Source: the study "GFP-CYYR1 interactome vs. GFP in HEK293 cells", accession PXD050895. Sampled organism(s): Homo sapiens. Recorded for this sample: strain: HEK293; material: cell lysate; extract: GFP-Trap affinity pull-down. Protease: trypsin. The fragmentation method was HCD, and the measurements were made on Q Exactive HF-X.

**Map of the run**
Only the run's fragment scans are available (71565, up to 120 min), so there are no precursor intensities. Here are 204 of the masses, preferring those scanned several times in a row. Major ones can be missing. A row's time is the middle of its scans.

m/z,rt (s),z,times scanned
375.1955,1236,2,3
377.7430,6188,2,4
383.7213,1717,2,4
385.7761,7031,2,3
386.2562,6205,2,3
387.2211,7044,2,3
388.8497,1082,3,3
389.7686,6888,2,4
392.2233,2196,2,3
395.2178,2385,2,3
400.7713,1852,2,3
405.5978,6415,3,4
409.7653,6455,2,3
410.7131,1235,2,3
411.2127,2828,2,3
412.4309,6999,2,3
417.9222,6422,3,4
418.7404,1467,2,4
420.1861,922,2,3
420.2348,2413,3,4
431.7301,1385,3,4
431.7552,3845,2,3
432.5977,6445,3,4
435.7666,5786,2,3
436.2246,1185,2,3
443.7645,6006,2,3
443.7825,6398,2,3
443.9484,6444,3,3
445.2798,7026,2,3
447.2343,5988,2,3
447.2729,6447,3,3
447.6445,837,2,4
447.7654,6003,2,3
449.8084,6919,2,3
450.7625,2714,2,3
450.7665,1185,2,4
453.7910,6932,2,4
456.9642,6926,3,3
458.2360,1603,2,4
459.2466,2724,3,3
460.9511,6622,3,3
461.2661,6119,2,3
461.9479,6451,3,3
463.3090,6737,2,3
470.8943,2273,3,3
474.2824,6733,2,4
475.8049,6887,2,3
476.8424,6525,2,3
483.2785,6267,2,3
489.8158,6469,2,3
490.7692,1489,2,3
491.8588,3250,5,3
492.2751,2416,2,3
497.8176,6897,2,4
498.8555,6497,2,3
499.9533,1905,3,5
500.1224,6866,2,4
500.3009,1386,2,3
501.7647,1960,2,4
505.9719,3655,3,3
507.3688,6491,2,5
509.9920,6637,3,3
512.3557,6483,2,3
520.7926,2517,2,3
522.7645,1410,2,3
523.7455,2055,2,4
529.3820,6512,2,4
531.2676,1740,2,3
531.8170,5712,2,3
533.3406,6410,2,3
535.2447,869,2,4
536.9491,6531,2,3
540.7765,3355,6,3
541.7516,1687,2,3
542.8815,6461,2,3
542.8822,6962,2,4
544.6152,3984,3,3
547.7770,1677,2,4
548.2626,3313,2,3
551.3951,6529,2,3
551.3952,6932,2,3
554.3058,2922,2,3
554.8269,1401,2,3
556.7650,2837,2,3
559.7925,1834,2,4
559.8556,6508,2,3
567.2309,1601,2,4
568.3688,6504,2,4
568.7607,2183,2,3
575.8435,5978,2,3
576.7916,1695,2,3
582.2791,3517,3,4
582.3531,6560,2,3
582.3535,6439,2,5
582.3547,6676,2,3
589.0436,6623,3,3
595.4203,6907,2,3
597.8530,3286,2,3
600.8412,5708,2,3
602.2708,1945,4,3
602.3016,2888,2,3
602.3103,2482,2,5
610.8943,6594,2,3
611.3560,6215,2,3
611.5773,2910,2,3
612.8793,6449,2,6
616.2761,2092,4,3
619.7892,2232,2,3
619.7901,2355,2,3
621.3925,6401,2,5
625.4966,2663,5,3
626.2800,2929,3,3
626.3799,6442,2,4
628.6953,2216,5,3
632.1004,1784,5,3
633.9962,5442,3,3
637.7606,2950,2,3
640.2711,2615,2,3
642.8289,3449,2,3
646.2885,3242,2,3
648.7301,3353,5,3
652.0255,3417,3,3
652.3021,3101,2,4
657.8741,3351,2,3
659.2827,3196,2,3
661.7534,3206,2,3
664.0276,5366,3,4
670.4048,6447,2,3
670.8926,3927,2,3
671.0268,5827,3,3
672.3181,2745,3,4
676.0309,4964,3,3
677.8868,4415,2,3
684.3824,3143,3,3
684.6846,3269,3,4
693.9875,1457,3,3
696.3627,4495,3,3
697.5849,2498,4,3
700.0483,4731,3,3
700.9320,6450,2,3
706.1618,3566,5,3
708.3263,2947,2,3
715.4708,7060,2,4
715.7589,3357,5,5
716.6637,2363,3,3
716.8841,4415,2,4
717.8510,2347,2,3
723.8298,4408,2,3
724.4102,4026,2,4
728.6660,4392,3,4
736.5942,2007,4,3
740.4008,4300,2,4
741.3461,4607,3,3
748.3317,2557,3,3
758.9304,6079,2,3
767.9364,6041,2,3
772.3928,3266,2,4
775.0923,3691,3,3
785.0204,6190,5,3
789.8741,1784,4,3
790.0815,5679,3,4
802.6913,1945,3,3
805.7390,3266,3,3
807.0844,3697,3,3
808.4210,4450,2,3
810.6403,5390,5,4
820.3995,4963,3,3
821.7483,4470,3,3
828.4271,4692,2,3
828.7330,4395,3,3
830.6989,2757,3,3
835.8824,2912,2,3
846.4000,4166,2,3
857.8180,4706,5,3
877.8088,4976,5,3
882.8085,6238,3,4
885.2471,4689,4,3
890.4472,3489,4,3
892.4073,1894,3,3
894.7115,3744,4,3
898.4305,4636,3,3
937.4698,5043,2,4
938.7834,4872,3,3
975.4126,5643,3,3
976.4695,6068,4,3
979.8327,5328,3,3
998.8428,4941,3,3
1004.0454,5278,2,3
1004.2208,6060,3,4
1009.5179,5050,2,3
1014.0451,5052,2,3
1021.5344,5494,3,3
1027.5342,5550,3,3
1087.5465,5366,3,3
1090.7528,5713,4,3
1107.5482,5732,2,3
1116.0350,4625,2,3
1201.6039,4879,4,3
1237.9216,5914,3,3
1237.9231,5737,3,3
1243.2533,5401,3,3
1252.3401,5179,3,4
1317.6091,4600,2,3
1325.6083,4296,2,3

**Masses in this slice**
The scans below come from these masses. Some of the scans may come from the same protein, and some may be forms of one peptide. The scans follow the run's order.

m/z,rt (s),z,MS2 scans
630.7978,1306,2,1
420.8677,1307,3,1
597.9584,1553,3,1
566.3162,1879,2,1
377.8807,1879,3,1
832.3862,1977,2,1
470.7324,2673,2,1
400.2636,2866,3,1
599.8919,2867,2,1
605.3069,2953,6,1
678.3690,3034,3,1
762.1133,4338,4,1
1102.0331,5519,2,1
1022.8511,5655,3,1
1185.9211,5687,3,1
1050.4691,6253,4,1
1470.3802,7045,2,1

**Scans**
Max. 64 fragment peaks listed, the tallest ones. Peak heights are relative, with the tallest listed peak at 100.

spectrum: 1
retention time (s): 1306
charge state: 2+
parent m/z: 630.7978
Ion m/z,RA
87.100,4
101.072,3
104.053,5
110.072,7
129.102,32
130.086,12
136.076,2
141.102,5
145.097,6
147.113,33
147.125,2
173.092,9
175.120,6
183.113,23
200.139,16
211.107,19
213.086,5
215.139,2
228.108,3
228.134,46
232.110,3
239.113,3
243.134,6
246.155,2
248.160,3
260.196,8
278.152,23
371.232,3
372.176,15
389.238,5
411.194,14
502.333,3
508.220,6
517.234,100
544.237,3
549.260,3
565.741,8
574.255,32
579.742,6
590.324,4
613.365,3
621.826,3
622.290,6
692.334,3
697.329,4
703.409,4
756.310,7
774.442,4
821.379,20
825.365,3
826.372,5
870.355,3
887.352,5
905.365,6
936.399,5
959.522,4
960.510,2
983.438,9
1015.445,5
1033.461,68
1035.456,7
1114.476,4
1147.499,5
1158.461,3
Leading candidate: INPDEREEMK
Probability: 99%
What each peak is: 147.113 [y(1)], 278.152 [y(2)], 692.334 [y(5)], 821.379 [y(6)], 411.194 [y(6)++], 936.399 [y(7)], 1033.461 [y(8)], 517.234 [y(8)++], 1147.499 [y(9)], 574.255 [y(9)++], 228.134 [b(2)], 983.438 [b(8)], 1114.476 [b(9)], 129.102 [y(1)-H2O], 130.086 [y(1)-NH3], 1015.445 [y(8)-H2O], 565.741 [y(9)-NH3++], 211.107 [b(2)-NH3], 200.139 [a(2)], 622.290 [parent-NH3++], 213.086 [int PD], 544.237 [int EREE], 756.310 [int PDEREE], 104.053 [immonium M]

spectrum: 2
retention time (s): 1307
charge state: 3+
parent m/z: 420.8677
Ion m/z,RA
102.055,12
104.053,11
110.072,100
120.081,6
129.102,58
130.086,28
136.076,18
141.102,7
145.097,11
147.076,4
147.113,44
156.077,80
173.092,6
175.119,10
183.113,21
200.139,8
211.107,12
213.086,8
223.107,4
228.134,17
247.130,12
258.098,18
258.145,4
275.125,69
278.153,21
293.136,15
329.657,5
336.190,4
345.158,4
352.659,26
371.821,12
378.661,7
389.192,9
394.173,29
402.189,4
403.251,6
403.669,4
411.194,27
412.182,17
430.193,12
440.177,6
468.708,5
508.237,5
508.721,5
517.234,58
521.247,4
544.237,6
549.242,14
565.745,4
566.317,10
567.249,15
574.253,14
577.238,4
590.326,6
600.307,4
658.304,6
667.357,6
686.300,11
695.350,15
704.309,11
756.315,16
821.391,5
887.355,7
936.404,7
The same neutral mass as scan 1, in a different charge state and at about the same time. Recurring here: scan 1's b(2), y(1), y(2), y(6)++, y(7), y(8)++ and y(9)++.
Leading candidate: INPDEREEMK
Probability: 99%
What each peak is: 147.113 [y(1)], 278.153 [y(2)], 411.194 [y(6)++], 936.404 [y(7)], 468.708 [y(7)++], 517.234 [y(8)++], 345.158 [y(8)+++], 574.253 [y(9)++], 228.134 [b(2)], 129.102 [y(1)-H2O], 130.086 [y(1)-NH3], 402.189 [y(6)-H2O++], 508.721 [y(8)-NH3++], 565.745 [y(9)-NH3++], 211.107 [b(2)-NH3], 200.139 [a(2)], 544.237 [int EREE], 756.315 [int PDEREE], 102.055 [immonium E], 104.053 [immonium M]

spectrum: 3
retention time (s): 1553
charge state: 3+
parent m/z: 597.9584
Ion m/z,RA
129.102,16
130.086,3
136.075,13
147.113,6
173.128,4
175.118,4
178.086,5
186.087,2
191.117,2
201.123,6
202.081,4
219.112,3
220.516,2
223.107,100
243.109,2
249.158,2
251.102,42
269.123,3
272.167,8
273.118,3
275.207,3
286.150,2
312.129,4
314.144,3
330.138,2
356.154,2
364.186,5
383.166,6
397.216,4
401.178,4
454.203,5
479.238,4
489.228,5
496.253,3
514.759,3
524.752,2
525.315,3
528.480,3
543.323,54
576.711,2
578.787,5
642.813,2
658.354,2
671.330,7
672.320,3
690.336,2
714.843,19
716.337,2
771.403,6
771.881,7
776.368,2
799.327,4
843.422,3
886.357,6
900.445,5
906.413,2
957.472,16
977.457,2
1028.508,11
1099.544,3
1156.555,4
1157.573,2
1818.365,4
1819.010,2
Leading candidate: SYLSGGAGAAGGGGADPGNKK
Probability: 99%
What each peak is: 147.113 [y(1)], 275.207 [y(2)], 543.323 [y(5)], 272.167 [y(5)++], 658.354 [y(6)], 843.422 [y(9)], 900.445 [y(10)], 957.472 [y(11)], 479.238 [y(11)++], 1028.508 [y(12)], 514.759 [y(12)++], 1099.544 [y(13)], 578.787 [y(14)++], 642.813 [y(16)++], 671.330 [y(17)++], 714.843 [y(18)++], 251.102 [b(2)], 364.186 [b(3)], 129.102 [y(1)-H2O], 130.086 [y(1)-NH3], 223.107 [a(2)], 173.128 [int LS-CO], 186.087 [int GGA], 201.123 [int LS], 202.081 [int SGG], 243.109 [int GGAG], 269.123 [int PGN], 273.118 [int SGGA], 397.216 [int PGNK], 136.075 [immonium Y]

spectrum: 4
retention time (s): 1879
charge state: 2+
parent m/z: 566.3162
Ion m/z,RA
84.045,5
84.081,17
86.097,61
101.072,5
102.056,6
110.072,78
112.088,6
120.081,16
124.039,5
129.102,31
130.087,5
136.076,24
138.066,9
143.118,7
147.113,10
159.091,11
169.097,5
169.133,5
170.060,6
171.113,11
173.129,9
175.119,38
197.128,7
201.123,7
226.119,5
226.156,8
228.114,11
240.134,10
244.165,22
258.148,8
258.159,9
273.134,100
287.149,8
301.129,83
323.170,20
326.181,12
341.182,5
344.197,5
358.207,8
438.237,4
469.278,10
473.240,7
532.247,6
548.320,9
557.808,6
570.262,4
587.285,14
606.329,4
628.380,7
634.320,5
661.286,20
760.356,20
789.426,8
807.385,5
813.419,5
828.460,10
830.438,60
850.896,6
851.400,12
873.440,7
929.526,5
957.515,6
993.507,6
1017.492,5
Leading candidate: FRAESVVPAR
Probability: 90%
What each peak is: 175.119 [y(1)], 628.380 [y(6)], 828.460 [y(8)], 789.426 [b(7)], 957.515 [b(9)], 326.181 [y(3)-NH3], 287.149 [b(2)-NH3], 929.526 [a(9)], 557.808 [parent-NH3++], 84.045 [immonium E-H2O], 102.056 [immonium E], 112.088 [immonium R-NH3], 120.081 [immonium F]
Probably co-isolated: HYPVFENPK (2+, m/z 565.79): 147.113 [y(1)], 244.165 [y(2)], 301.129 [b(2)], 358.207 [y(3)], 634.320 [y(5)], 830.438 [y(7)], 993.507 [y(8)]

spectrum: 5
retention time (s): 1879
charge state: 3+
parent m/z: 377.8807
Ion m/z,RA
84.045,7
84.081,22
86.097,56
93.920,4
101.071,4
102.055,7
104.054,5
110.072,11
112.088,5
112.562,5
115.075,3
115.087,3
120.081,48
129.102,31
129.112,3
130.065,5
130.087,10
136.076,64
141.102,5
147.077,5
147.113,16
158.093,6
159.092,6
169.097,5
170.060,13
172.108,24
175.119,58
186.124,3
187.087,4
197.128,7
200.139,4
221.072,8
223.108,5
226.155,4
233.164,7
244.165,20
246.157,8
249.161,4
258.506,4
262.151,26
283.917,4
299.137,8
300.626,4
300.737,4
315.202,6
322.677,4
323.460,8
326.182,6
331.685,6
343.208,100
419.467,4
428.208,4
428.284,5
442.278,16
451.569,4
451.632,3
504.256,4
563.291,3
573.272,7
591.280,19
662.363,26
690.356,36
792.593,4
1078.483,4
Leading candidate: FRAESVVPAR
Probability: 99%
What each peak is: 175.119 [y(1)], 246.157 [y(2)], 343.208 [y(3)], 172.108 [y(3)++], 442.278 [y(4)], 504.256 [b(4)], 690.356 [b(6)], 158.093 [y(1)-NH3], 326.182 [y(3)-NH3], 573.272 [b(5)-H2O], 662.363 [a(6)], 141.102 [int PA-CO], 169.097 [int PA], 197.128 [int VP], 84.045 [immonium E-H2O], 102.055 [immonium E], 112.088 [immonium R-NH3], 120.081 [immonium F], 129.112 [immonium R]

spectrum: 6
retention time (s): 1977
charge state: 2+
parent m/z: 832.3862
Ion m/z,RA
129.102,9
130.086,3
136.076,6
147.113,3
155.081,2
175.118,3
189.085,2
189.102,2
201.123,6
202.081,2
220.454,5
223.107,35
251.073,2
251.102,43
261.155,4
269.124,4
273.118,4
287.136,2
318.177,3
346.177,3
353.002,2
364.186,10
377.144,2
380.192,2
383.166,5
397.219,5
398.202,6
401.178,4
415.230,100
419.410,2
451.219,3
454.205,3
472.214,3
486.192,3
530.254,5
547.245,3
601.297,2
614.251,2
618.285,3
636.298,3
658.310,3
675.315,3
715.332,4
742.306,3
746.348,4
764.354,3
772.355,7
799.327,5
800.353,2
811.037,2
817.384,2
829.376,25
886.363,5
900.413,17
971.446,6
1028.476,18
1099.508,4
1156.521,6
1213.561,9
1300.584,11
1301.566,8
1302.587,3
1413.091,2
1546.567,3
Compared with scan 3, the neutral mass is about 128.10 Da lighter. Shared peaks include scan 3's b(2), b(3) and y(1). Shifted by that mass: scan 3's y(5) to 415.230 (y(4) here), y(6) to 530.254 (y(5) here), y(9) to 715.332 (y(8) here), y(10) to 772.355 (y(9) here), y(11) to 829.376 (y(10) here).
Leading candidate: SYLSGGAGAAGGGGADPGNK
Probability: 99%
What each peak is: 147.113 [y(1)], 261.155 [y(2)], 318.177 [y(3)], 415.230 [y(4)], 530.254 [y(5)], 601.297 [y(6)], 658.310 [y(7)], 715.332 [y(8)], 772.355 [y(9)], 829.376 [y(10)], 900.413 [y(11)], 971.446 [y(12)], 1028.476 [y(13)], 1099.508 [y(14)], 1156.521 [y(15)], 1213.561 [y(16)], 1300.584 [y(17)], 251.102 [b(2)], 364.186 [b(3)], 451.219 [b(4)], 636.298 [b(7)], 764.354 [b(9)], 129.102 [y(1)-H2O], 130.086 [y(1)-NH3], 397.219 [y(4)-H2O], 398.202 [y(4)-NH3], 346.177 [b(3)-H2O], 547.245 [b(6)-H2O], 618.285 [b(7)-H2O], 675.315 [b(8)-H2O], 746.348 [b(9)-H2O], 817.384 [b(10)-H2O], 223.107 [a(2)], 155.081 [int PG], 201.123 [int LS], 202.081 [int SGG], 269.124 [int PGN], 273.118 [int SGGA], 136.076 [immonium Y]

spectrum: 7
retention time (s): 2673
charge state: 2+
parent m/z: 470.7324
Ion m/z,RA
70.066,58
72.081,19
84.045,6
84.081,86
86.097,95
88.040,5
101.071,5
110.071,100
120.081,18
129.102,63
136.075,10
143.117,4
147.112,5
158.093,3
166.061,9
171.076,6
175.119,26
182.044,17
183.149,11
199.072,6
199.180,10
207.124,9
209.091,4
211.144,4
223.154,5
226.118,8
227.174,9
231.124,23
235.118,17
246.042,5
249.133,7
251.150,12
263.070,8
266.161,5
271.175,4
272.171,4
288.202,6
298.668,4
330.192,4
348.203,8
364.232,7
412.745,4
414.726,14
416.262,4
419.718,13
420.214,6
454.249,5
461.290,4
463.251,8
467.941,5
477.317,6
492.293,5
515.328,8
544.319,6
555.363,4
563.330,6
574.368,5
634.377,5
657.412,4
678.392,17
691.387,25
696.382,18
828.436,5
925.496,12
Leading candidate: DM[+15.9949]YNIIR
Probability: 60%
What each peak is: 175.119 [y(1)], 288.202 [y(2)], 515.328 [y(4)], 678.392 [y(5)], 263.070 [b(2)], 158.093 [y(1)-NH3], 271.175 [y(2)-NH3], 199.072 [b(2)-CH4SO], 88.040 [a(1)], 86.097 [immonium L/I], 136.075 [immonium Y]
Probably co-isolated: KHPLHLLIPHGAFQIR (4+, m/z 470.03): 266.161 [b(2)], 416.262 [y(3)], 563.330 [y(4)], 691.387 [y(6)], 925.496 [y(8)]

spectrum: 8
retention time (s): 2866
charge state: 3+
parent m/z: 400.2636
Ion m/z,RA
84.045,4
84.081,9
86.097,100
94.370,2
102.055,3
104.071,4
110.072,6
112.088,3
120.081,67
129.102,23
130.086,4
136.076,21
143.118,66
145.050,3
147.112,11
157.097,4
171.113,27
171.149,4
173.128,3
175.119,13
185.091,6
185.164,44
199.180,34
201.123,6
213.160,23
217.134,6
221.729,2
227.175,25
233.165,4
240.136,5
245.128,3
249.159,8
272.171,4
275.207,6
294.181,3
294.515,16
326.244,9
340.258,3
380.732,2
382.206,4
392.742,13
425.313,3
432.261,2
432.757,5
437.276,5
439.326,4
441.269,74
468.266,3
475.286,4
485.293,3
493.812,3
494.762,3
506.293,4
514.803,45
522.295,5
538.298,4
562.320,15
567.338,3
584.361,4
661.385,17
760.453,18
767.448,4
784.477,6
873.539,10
Leading candidate: VLILVVSAEKK
Probability: 99%
What each peak is: 147.112 [y(1)], 275.207 [y(2)], 475.286 [y(4)], 562.320 [y(5)], 661.385 [y(6)], 760.453 [y(7)], 380.732 [y(7)++], 873.539 [y(8)], 437.276 [y(8)++], 493.812 [y(9)++], 213.160 [b(2)], 326.244 [b(3)], 439.326 [b(4)], 129.102 [y(1)-H2O], 130.086 [y(1)-NH3], 185.164 [a(2)], 340.258 [int LIL], 425.313 [int ILVV], 84.045 [immonium E-H2O], 84.081 [immonium K-NH3], 86.097 [immonium L/I], 102.055 [immonium E]

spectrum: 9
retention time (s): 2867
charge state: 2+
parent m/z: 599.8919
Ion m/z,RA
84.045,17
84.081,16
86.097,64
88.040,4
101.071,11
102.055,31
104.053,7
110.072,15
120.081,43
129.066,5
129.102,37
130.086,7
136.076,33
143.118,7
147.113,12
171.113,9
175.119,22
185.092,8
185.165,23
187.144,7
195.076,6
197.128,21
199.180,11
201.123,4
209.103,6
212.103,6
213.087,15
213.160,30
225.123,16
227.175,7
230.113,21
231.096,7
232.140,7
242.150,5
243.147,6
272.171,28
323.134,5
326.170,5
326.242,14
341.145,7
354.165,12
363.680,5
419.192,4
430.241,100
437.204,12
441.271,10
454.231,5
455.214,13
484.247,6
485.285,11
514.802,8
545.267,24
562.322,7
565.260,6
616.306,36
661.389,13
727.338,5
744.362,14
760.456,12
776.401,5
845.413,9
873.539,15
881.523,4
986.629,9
The same neutral mass as scan 8, in a different charge state and at about the same time. Recurring here: that scan's b(2), b(3), y(1), y(5), y(6), y(7) and y(8).
Leading candidate: VLILVVSAEKK
Probability: 99%
What each peak is: 147.113 [y(1)], 562.322 [y(5)], 661.389 [y(6)], 760.456 [y(7)], 873.539 [y(8)], 986.629 [y(9)], 213.160 [b(2)], 326.242 [b(3)], 129.102 [y(1)-H2O], 130.086 [y(1)-NH3], 185.165 [a(2)], 84.045 [immonium E-H2O], 84.081 [immonium K-NH3], 86.097 [immonium L/I], 102.055 [immonium E]

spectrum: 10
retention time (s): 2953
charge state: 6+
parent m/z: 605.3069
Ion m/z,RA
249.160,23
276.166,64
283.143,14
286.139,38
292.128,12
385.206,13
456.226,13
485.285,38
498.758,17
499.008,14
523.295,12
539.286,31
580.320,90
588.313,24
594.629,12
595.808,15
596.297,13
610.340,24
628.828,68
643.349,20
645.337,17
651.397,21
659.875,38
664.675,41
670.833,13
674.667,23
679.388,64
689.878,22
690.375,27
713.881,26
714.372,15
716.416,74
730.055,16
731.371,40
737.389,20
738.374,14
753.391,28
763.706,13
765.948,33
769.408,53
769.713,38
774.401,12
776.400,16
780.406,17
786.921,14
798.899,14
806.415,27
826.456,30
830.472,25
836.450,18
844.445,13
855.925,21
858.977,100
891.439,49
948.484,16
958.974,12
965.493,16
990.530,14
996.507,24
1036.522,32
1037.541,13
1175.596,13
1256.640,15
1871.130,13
Leading candidate: unknown

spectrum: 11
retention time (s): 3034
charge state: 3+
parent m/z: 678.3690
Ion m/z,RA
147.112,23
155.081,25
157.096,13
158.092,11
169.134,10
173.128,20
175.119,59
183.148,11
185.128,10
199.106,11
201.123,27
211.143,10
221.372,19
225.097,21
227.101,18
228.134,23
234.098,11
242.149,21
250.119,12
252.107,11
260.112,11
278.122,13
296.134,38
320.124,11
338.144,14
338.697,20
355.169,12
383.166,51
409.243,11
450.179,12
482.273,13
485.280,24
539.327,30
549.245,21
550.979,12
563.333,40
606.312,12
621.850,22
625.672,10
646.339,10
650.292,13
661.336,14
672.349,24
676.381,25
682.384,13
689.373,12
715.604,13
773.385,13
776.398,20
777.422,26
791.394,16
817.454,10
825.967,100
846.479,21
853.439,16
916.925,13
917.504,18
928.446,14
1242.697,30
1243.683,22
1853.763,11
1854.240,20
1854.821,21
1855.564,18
Leading candidate: GTHSPPLTPEVAGLHGPRPL
Probability: 90%
What each peak is: 539.327 [y(5)], 676.381 [y(6)], 338.697 [y(6)++], 1242.697 [y(12)], 621.850 [y(12)++], 825.967 [y(16)++], 625.672 [y(18)+++], 296.134 [b(3)], 383.166 [b(4)], 791.394 [b(8)], 776.398 [b(16)++], 211.143 [y(2)-H2O], 817.454 [y(16)-NH3++], 278.122 [b(3)-H2O], 672.349 [b(7)-H2O], 773.385 [b(8)-H2O], 355.169 [a(4)], 228.134 [int VAG], 242.149 [int AGL], 409.243 [int PPLT]

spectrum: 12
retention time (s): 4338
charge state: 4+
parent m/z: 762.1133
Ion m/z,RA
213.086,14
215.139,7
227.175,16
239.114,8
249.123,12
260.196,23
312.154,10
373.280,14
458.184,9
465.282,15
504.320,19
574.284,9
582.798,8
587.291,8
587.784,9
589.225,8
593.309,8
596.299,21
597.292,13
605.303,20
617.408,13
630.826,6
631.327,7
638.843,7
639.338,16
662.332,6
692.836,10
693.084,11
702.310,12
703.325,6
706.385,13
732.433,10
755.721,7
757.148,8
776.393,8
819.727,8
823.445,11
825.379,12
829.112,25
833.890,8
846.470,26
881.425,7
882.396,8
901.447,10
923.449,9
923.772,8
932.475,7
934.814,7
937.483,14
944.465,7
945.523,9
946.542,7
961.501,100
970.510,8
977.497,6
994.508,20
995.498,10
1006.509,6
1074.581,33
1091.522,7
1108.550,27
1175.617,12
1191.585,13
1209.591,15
Leading candidate: no reliable match

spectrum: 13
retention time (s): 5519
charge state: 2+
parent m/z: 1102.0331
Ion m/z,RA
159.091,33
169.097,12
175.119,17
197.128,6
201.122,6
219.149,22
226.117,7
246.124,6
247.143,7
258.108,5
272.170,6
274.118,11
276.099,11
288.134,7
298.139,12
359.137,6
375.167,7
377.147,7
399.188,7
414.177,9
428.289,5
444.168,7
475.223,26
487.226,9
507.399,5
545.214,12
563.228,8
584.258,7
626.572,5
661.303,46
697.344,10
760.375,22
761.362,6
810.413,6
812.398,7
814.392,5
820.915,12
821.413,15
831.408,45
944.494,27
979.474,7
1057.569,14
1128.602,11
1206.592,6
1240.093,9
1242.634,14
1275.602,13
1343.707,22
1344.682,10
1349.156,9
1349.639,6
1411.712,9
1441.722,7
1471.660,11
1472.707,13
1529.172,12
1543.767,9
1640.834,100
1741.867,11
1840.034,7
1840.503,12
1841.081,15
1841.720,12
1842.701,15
Leading candidate: GMSWTPAETNALIAVWGNER
Probability: 99%
What each peak is: 175.119 [y(1)], 475.223 [y(4)], 661.303 [y(5)], 760.375 [y(6)], 831.408 [y(7)], 944.494 [y(8)], 1057.569 [y(9)], 1128.602 [y(10)], 1242.634 [y(11)], 1343.707 [y(12)], 1543.767 [y(14)], 1640.834 [y(15)], 820.915 [y(15)++], 1741.867 [y(16)], 276.099 [b(3)], 563.228 [b(5)], 814.392 [y(7)-NH3], 812.398 [y(15)-NH3++], 444.168 [b(4)-H2O], 545.214 [b(5)-H2O], 169.097 [int PA], 246.124 [int SW-CO], 274.118 [int SW], 288.134 [int WT], 298.139 [int PAE], 375.167 [int SWT], 399.188 [int TPAE], 159.091 [immonium W], 821.413 [y(15)++ isotope]

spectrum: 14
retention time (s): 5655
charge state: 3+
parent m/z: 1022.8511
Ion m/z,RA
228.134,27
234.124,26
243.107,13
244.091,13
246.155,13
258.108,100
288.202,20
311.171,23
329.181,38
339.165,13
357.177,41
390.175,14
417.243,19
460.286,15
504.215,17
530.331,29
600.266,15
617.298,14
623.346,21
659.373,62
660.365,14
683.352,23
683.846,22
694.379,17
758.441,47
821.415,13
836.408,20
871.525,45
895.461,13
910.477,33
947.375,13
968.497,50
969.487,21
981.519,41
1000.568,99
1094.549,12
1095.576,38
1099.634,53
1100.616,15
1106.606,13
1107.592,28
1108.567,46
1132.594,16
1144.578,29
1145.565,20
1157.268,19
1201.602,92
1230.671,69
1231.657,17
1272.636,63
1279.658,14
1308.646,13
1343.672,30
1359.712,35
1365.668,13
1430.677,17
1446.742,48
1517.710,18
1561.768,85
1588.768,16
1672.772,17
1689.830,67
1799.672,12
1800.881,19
Leading candidate: VHVASVNNFPTAAGLASSAAGYACLAYTLAR
Probability: 99%
What each peak is: 246.155 [y(2)], 460.286 [y(4)], 623.346 [y(5)], 694.379 [y(6)], 910.477 [y(8)], 981.519 [y(9)], 1144.578 [y(10)], 1201.602 [y(11)], 1272.636 [y(12)], 1343.672 [y(13)], 1588.768 [y(16)], 821.415 [b(8)], 968.497 [b(9)], 1308.646 [b(13)], 1365.668 [b(14)], 683.352 [b(14)++], 1446.742 [b(30)++], 329.181 [int GLAS]
Probably co-isolated: ADAVQDSEMVELVELEIR (2+, m/z 1023.50): 258.108 [b(3)], 288.202 [y(2)], 357.177 [b(4)], 417.243 [y(3)], 530.331 [y(4)], 659.373 [y(5)], 758.441 [y(6)], 871.525 [y(7)], 947.375 [b(9)], 1000.568 [y(8)], 1099.634 [y(9)], 1230.671 [y(10)], 1359.712 [y(11)], 1561.768 [y(13)], 1689.830 [y(14)]

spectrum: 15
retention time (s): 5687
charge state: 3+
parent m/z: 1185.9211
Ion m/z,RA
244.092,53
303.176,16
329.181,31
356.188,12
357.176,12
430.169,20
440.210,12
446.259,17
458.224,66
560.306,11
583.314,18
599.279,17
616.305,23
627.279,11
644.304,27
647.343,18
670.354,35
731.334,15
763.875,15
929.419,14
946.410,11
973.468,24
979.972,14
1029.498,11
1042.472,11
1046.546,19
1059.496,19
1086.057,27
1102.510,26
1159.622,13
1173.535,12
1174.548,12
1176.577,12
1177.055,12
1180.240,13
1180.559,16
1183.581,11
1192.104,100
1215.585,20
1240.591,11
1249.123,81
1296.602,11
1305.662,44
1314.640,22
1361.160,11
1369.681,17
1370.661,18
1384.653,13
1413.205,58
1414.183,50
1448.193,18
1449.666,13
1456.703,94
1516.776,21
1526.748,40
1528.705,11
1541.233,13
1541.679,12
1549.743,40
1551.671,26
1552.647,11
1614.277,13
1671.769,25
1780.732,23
Leading candidate: TLNEWSSQINPDLVREFPDVLECTVSHAVEK
Probability: 99%
What each peak is: 446.259 [y(4)], 583.314 [y(5)], 670.354 [y(6)], 973.468 [y(9)], 1102.510 [y(10)], 1215.585 [y(11)], 1314.640 [y(12)], 1526.748 [y(14)], 763.875 [y(14)++], 979.972 [y(17)++], 1029.498 [y(18)++], 1086.057 [y(19)++], 1192.104 [y(21)++], 1249.123 [y(22)++], 1305.662 [y(23)++], 1369.681 [y(24)++], 1413.205 [y(25)++], 1456.703 [y(26)++], 1549.743 [y(27)++], 1614.277 [y(28)++], 329.181 [b(3)], 458.224 [b(4)], 644.304 [b(5)], 731.334 [b(6)], 946.410 [b(8)], 1059.496 [b(9)], 1173.535 [b(10)], 1183.581 [y(21)-NH3++], 1240.591 [y(22)-NH3++], 1361.160 [y(24)-NH3++], 1448.193 [y(26)-NH3++], 1541.233 [y(27)-NH3++], 440.210 [b(4)-H2O], 627.279 [b(5)-NH3], 1042.472 [b(9)-NH3], 616.305 [a(5)], 1180.240 [parent-NH3+++], 244.092 [int NE], 356.188 [int QIN], 357.176 [int LNE], 430.169 [int NEW], 1174.548 [b(10) isotope]

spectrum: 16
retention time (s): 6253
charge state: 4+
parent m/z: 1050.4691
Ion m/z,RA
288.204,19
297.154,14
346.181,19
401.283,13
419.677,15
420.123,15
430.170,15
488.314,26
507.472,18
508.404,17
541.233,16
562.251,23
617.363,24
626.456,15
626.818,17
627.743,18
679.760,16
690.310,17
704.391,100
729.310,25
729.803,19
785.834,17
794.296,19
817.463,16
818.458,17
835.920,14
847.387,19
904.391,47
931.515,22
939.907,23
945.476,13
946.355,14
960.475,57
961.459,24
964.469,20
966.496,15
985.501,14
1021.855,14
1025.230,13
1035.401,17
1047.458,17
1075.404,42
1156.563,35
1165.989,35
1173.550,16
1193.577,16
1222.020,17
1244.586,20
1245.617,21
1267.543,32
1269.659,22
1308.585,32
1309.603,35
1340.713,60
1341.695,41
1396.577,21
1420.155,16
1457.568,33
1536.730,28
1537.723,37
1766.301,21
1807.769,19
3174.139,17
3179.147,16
Leading candidate: SRDNGPDGM[+15.9949]EPEGVIESNWNEIVDSFDDM[+15.9949]NLSESLLR
Probability: 90%
What each peak is: 288.204 [y(2)], 401.283 [y(3)], 488.314 [y(4)], 617.363 [y(5)], 704.391 [y(6)], 817.463 [y(7)], 931.515 [y(8)], 1193.577 [y(10)], 1308.585 [y(11)], 946.355 [b(9)], 1075.404 [b(10)], 679.760 [b(13)++], 1457.568 [b(14)], 729.310 [b(14)++], 785.834 [b(15)++], 1222.020 [b(22)++], 1035.401 [b(19)-NH3++], 430.170 [int WNE]

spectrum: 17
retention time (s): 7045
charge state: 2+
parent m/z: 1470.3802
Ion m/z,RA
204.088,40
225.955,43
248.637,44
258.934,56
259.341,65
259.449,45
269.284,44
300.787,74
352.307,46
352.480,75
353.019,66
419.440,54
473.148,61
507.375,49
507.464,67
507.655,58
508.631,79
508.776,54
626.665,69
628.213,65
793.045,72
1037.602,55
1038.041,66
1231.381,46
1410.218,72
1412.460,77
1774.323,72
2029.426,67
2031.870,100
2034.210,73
Leading candidate: not identified

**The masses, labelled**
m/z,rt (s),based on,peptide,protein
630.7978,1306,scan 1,INPDEREEMK,GCLM
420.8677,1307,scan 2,INPDEREEMK,GCLM
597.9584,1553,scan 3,SYLSGGAGAAGGGGADPGNKK,YY1
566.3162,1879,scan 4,FRAESVVPAR,MVD
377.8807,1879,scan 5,FRAESVVPAR,MVD
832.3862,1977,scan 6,SYLSGGAGAAGGGGADPGNK,YY1
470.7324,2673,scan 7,DM[+15.9949]YNIIR (uncertain),"HCCS, if the peptide is right"
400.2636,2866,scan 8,VLILVVSAEKK,MVD
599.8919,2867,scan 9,VLILVVSAEKK,MVD
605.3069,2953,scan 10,unassigned,-
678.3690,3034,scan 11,GTHSPPLTPEVAGLHGPRPL,CAPN15
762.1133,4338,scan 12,unassigned,-
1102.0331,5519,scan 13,GMSWTPAETNALIAVWGNER,MSANTD2
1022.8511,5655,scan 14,VHVASVNNFPTAAGLASSAAGYACLAYTLAR,MVD
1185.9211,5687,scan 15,TLNEWSSQINPDLVREFPDVLECTVSHAVEK,GCLM
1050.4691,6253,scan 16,SRDNGPDGM[+15.9949]EPEGVIESNWNEIVDSFDDM[+15.9949]NLSESLLR,EIF4A1
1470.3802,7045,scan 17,unassigned,-

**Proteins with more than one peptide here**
- Scans 1, 2 and 15: 2 peptides of Glutamate--cysteine ligase regulatory subunit (GCLM, P48507). These scans cover residues 50-90 of its 274 residues.
- Scans 3 and 6: 2 peptides of Transcriptional repressor protein YY1 (YY1, P25490). These scans cover residues 184-204 of its 414 residues.
- Scans 4, 5, 8, 9 and 14: 3 peptides of Diphosphomevalonate decarboxylase (MVD, P53602). These scans cover residues 110-140, 197-207 and 227-236 of its 400 residues.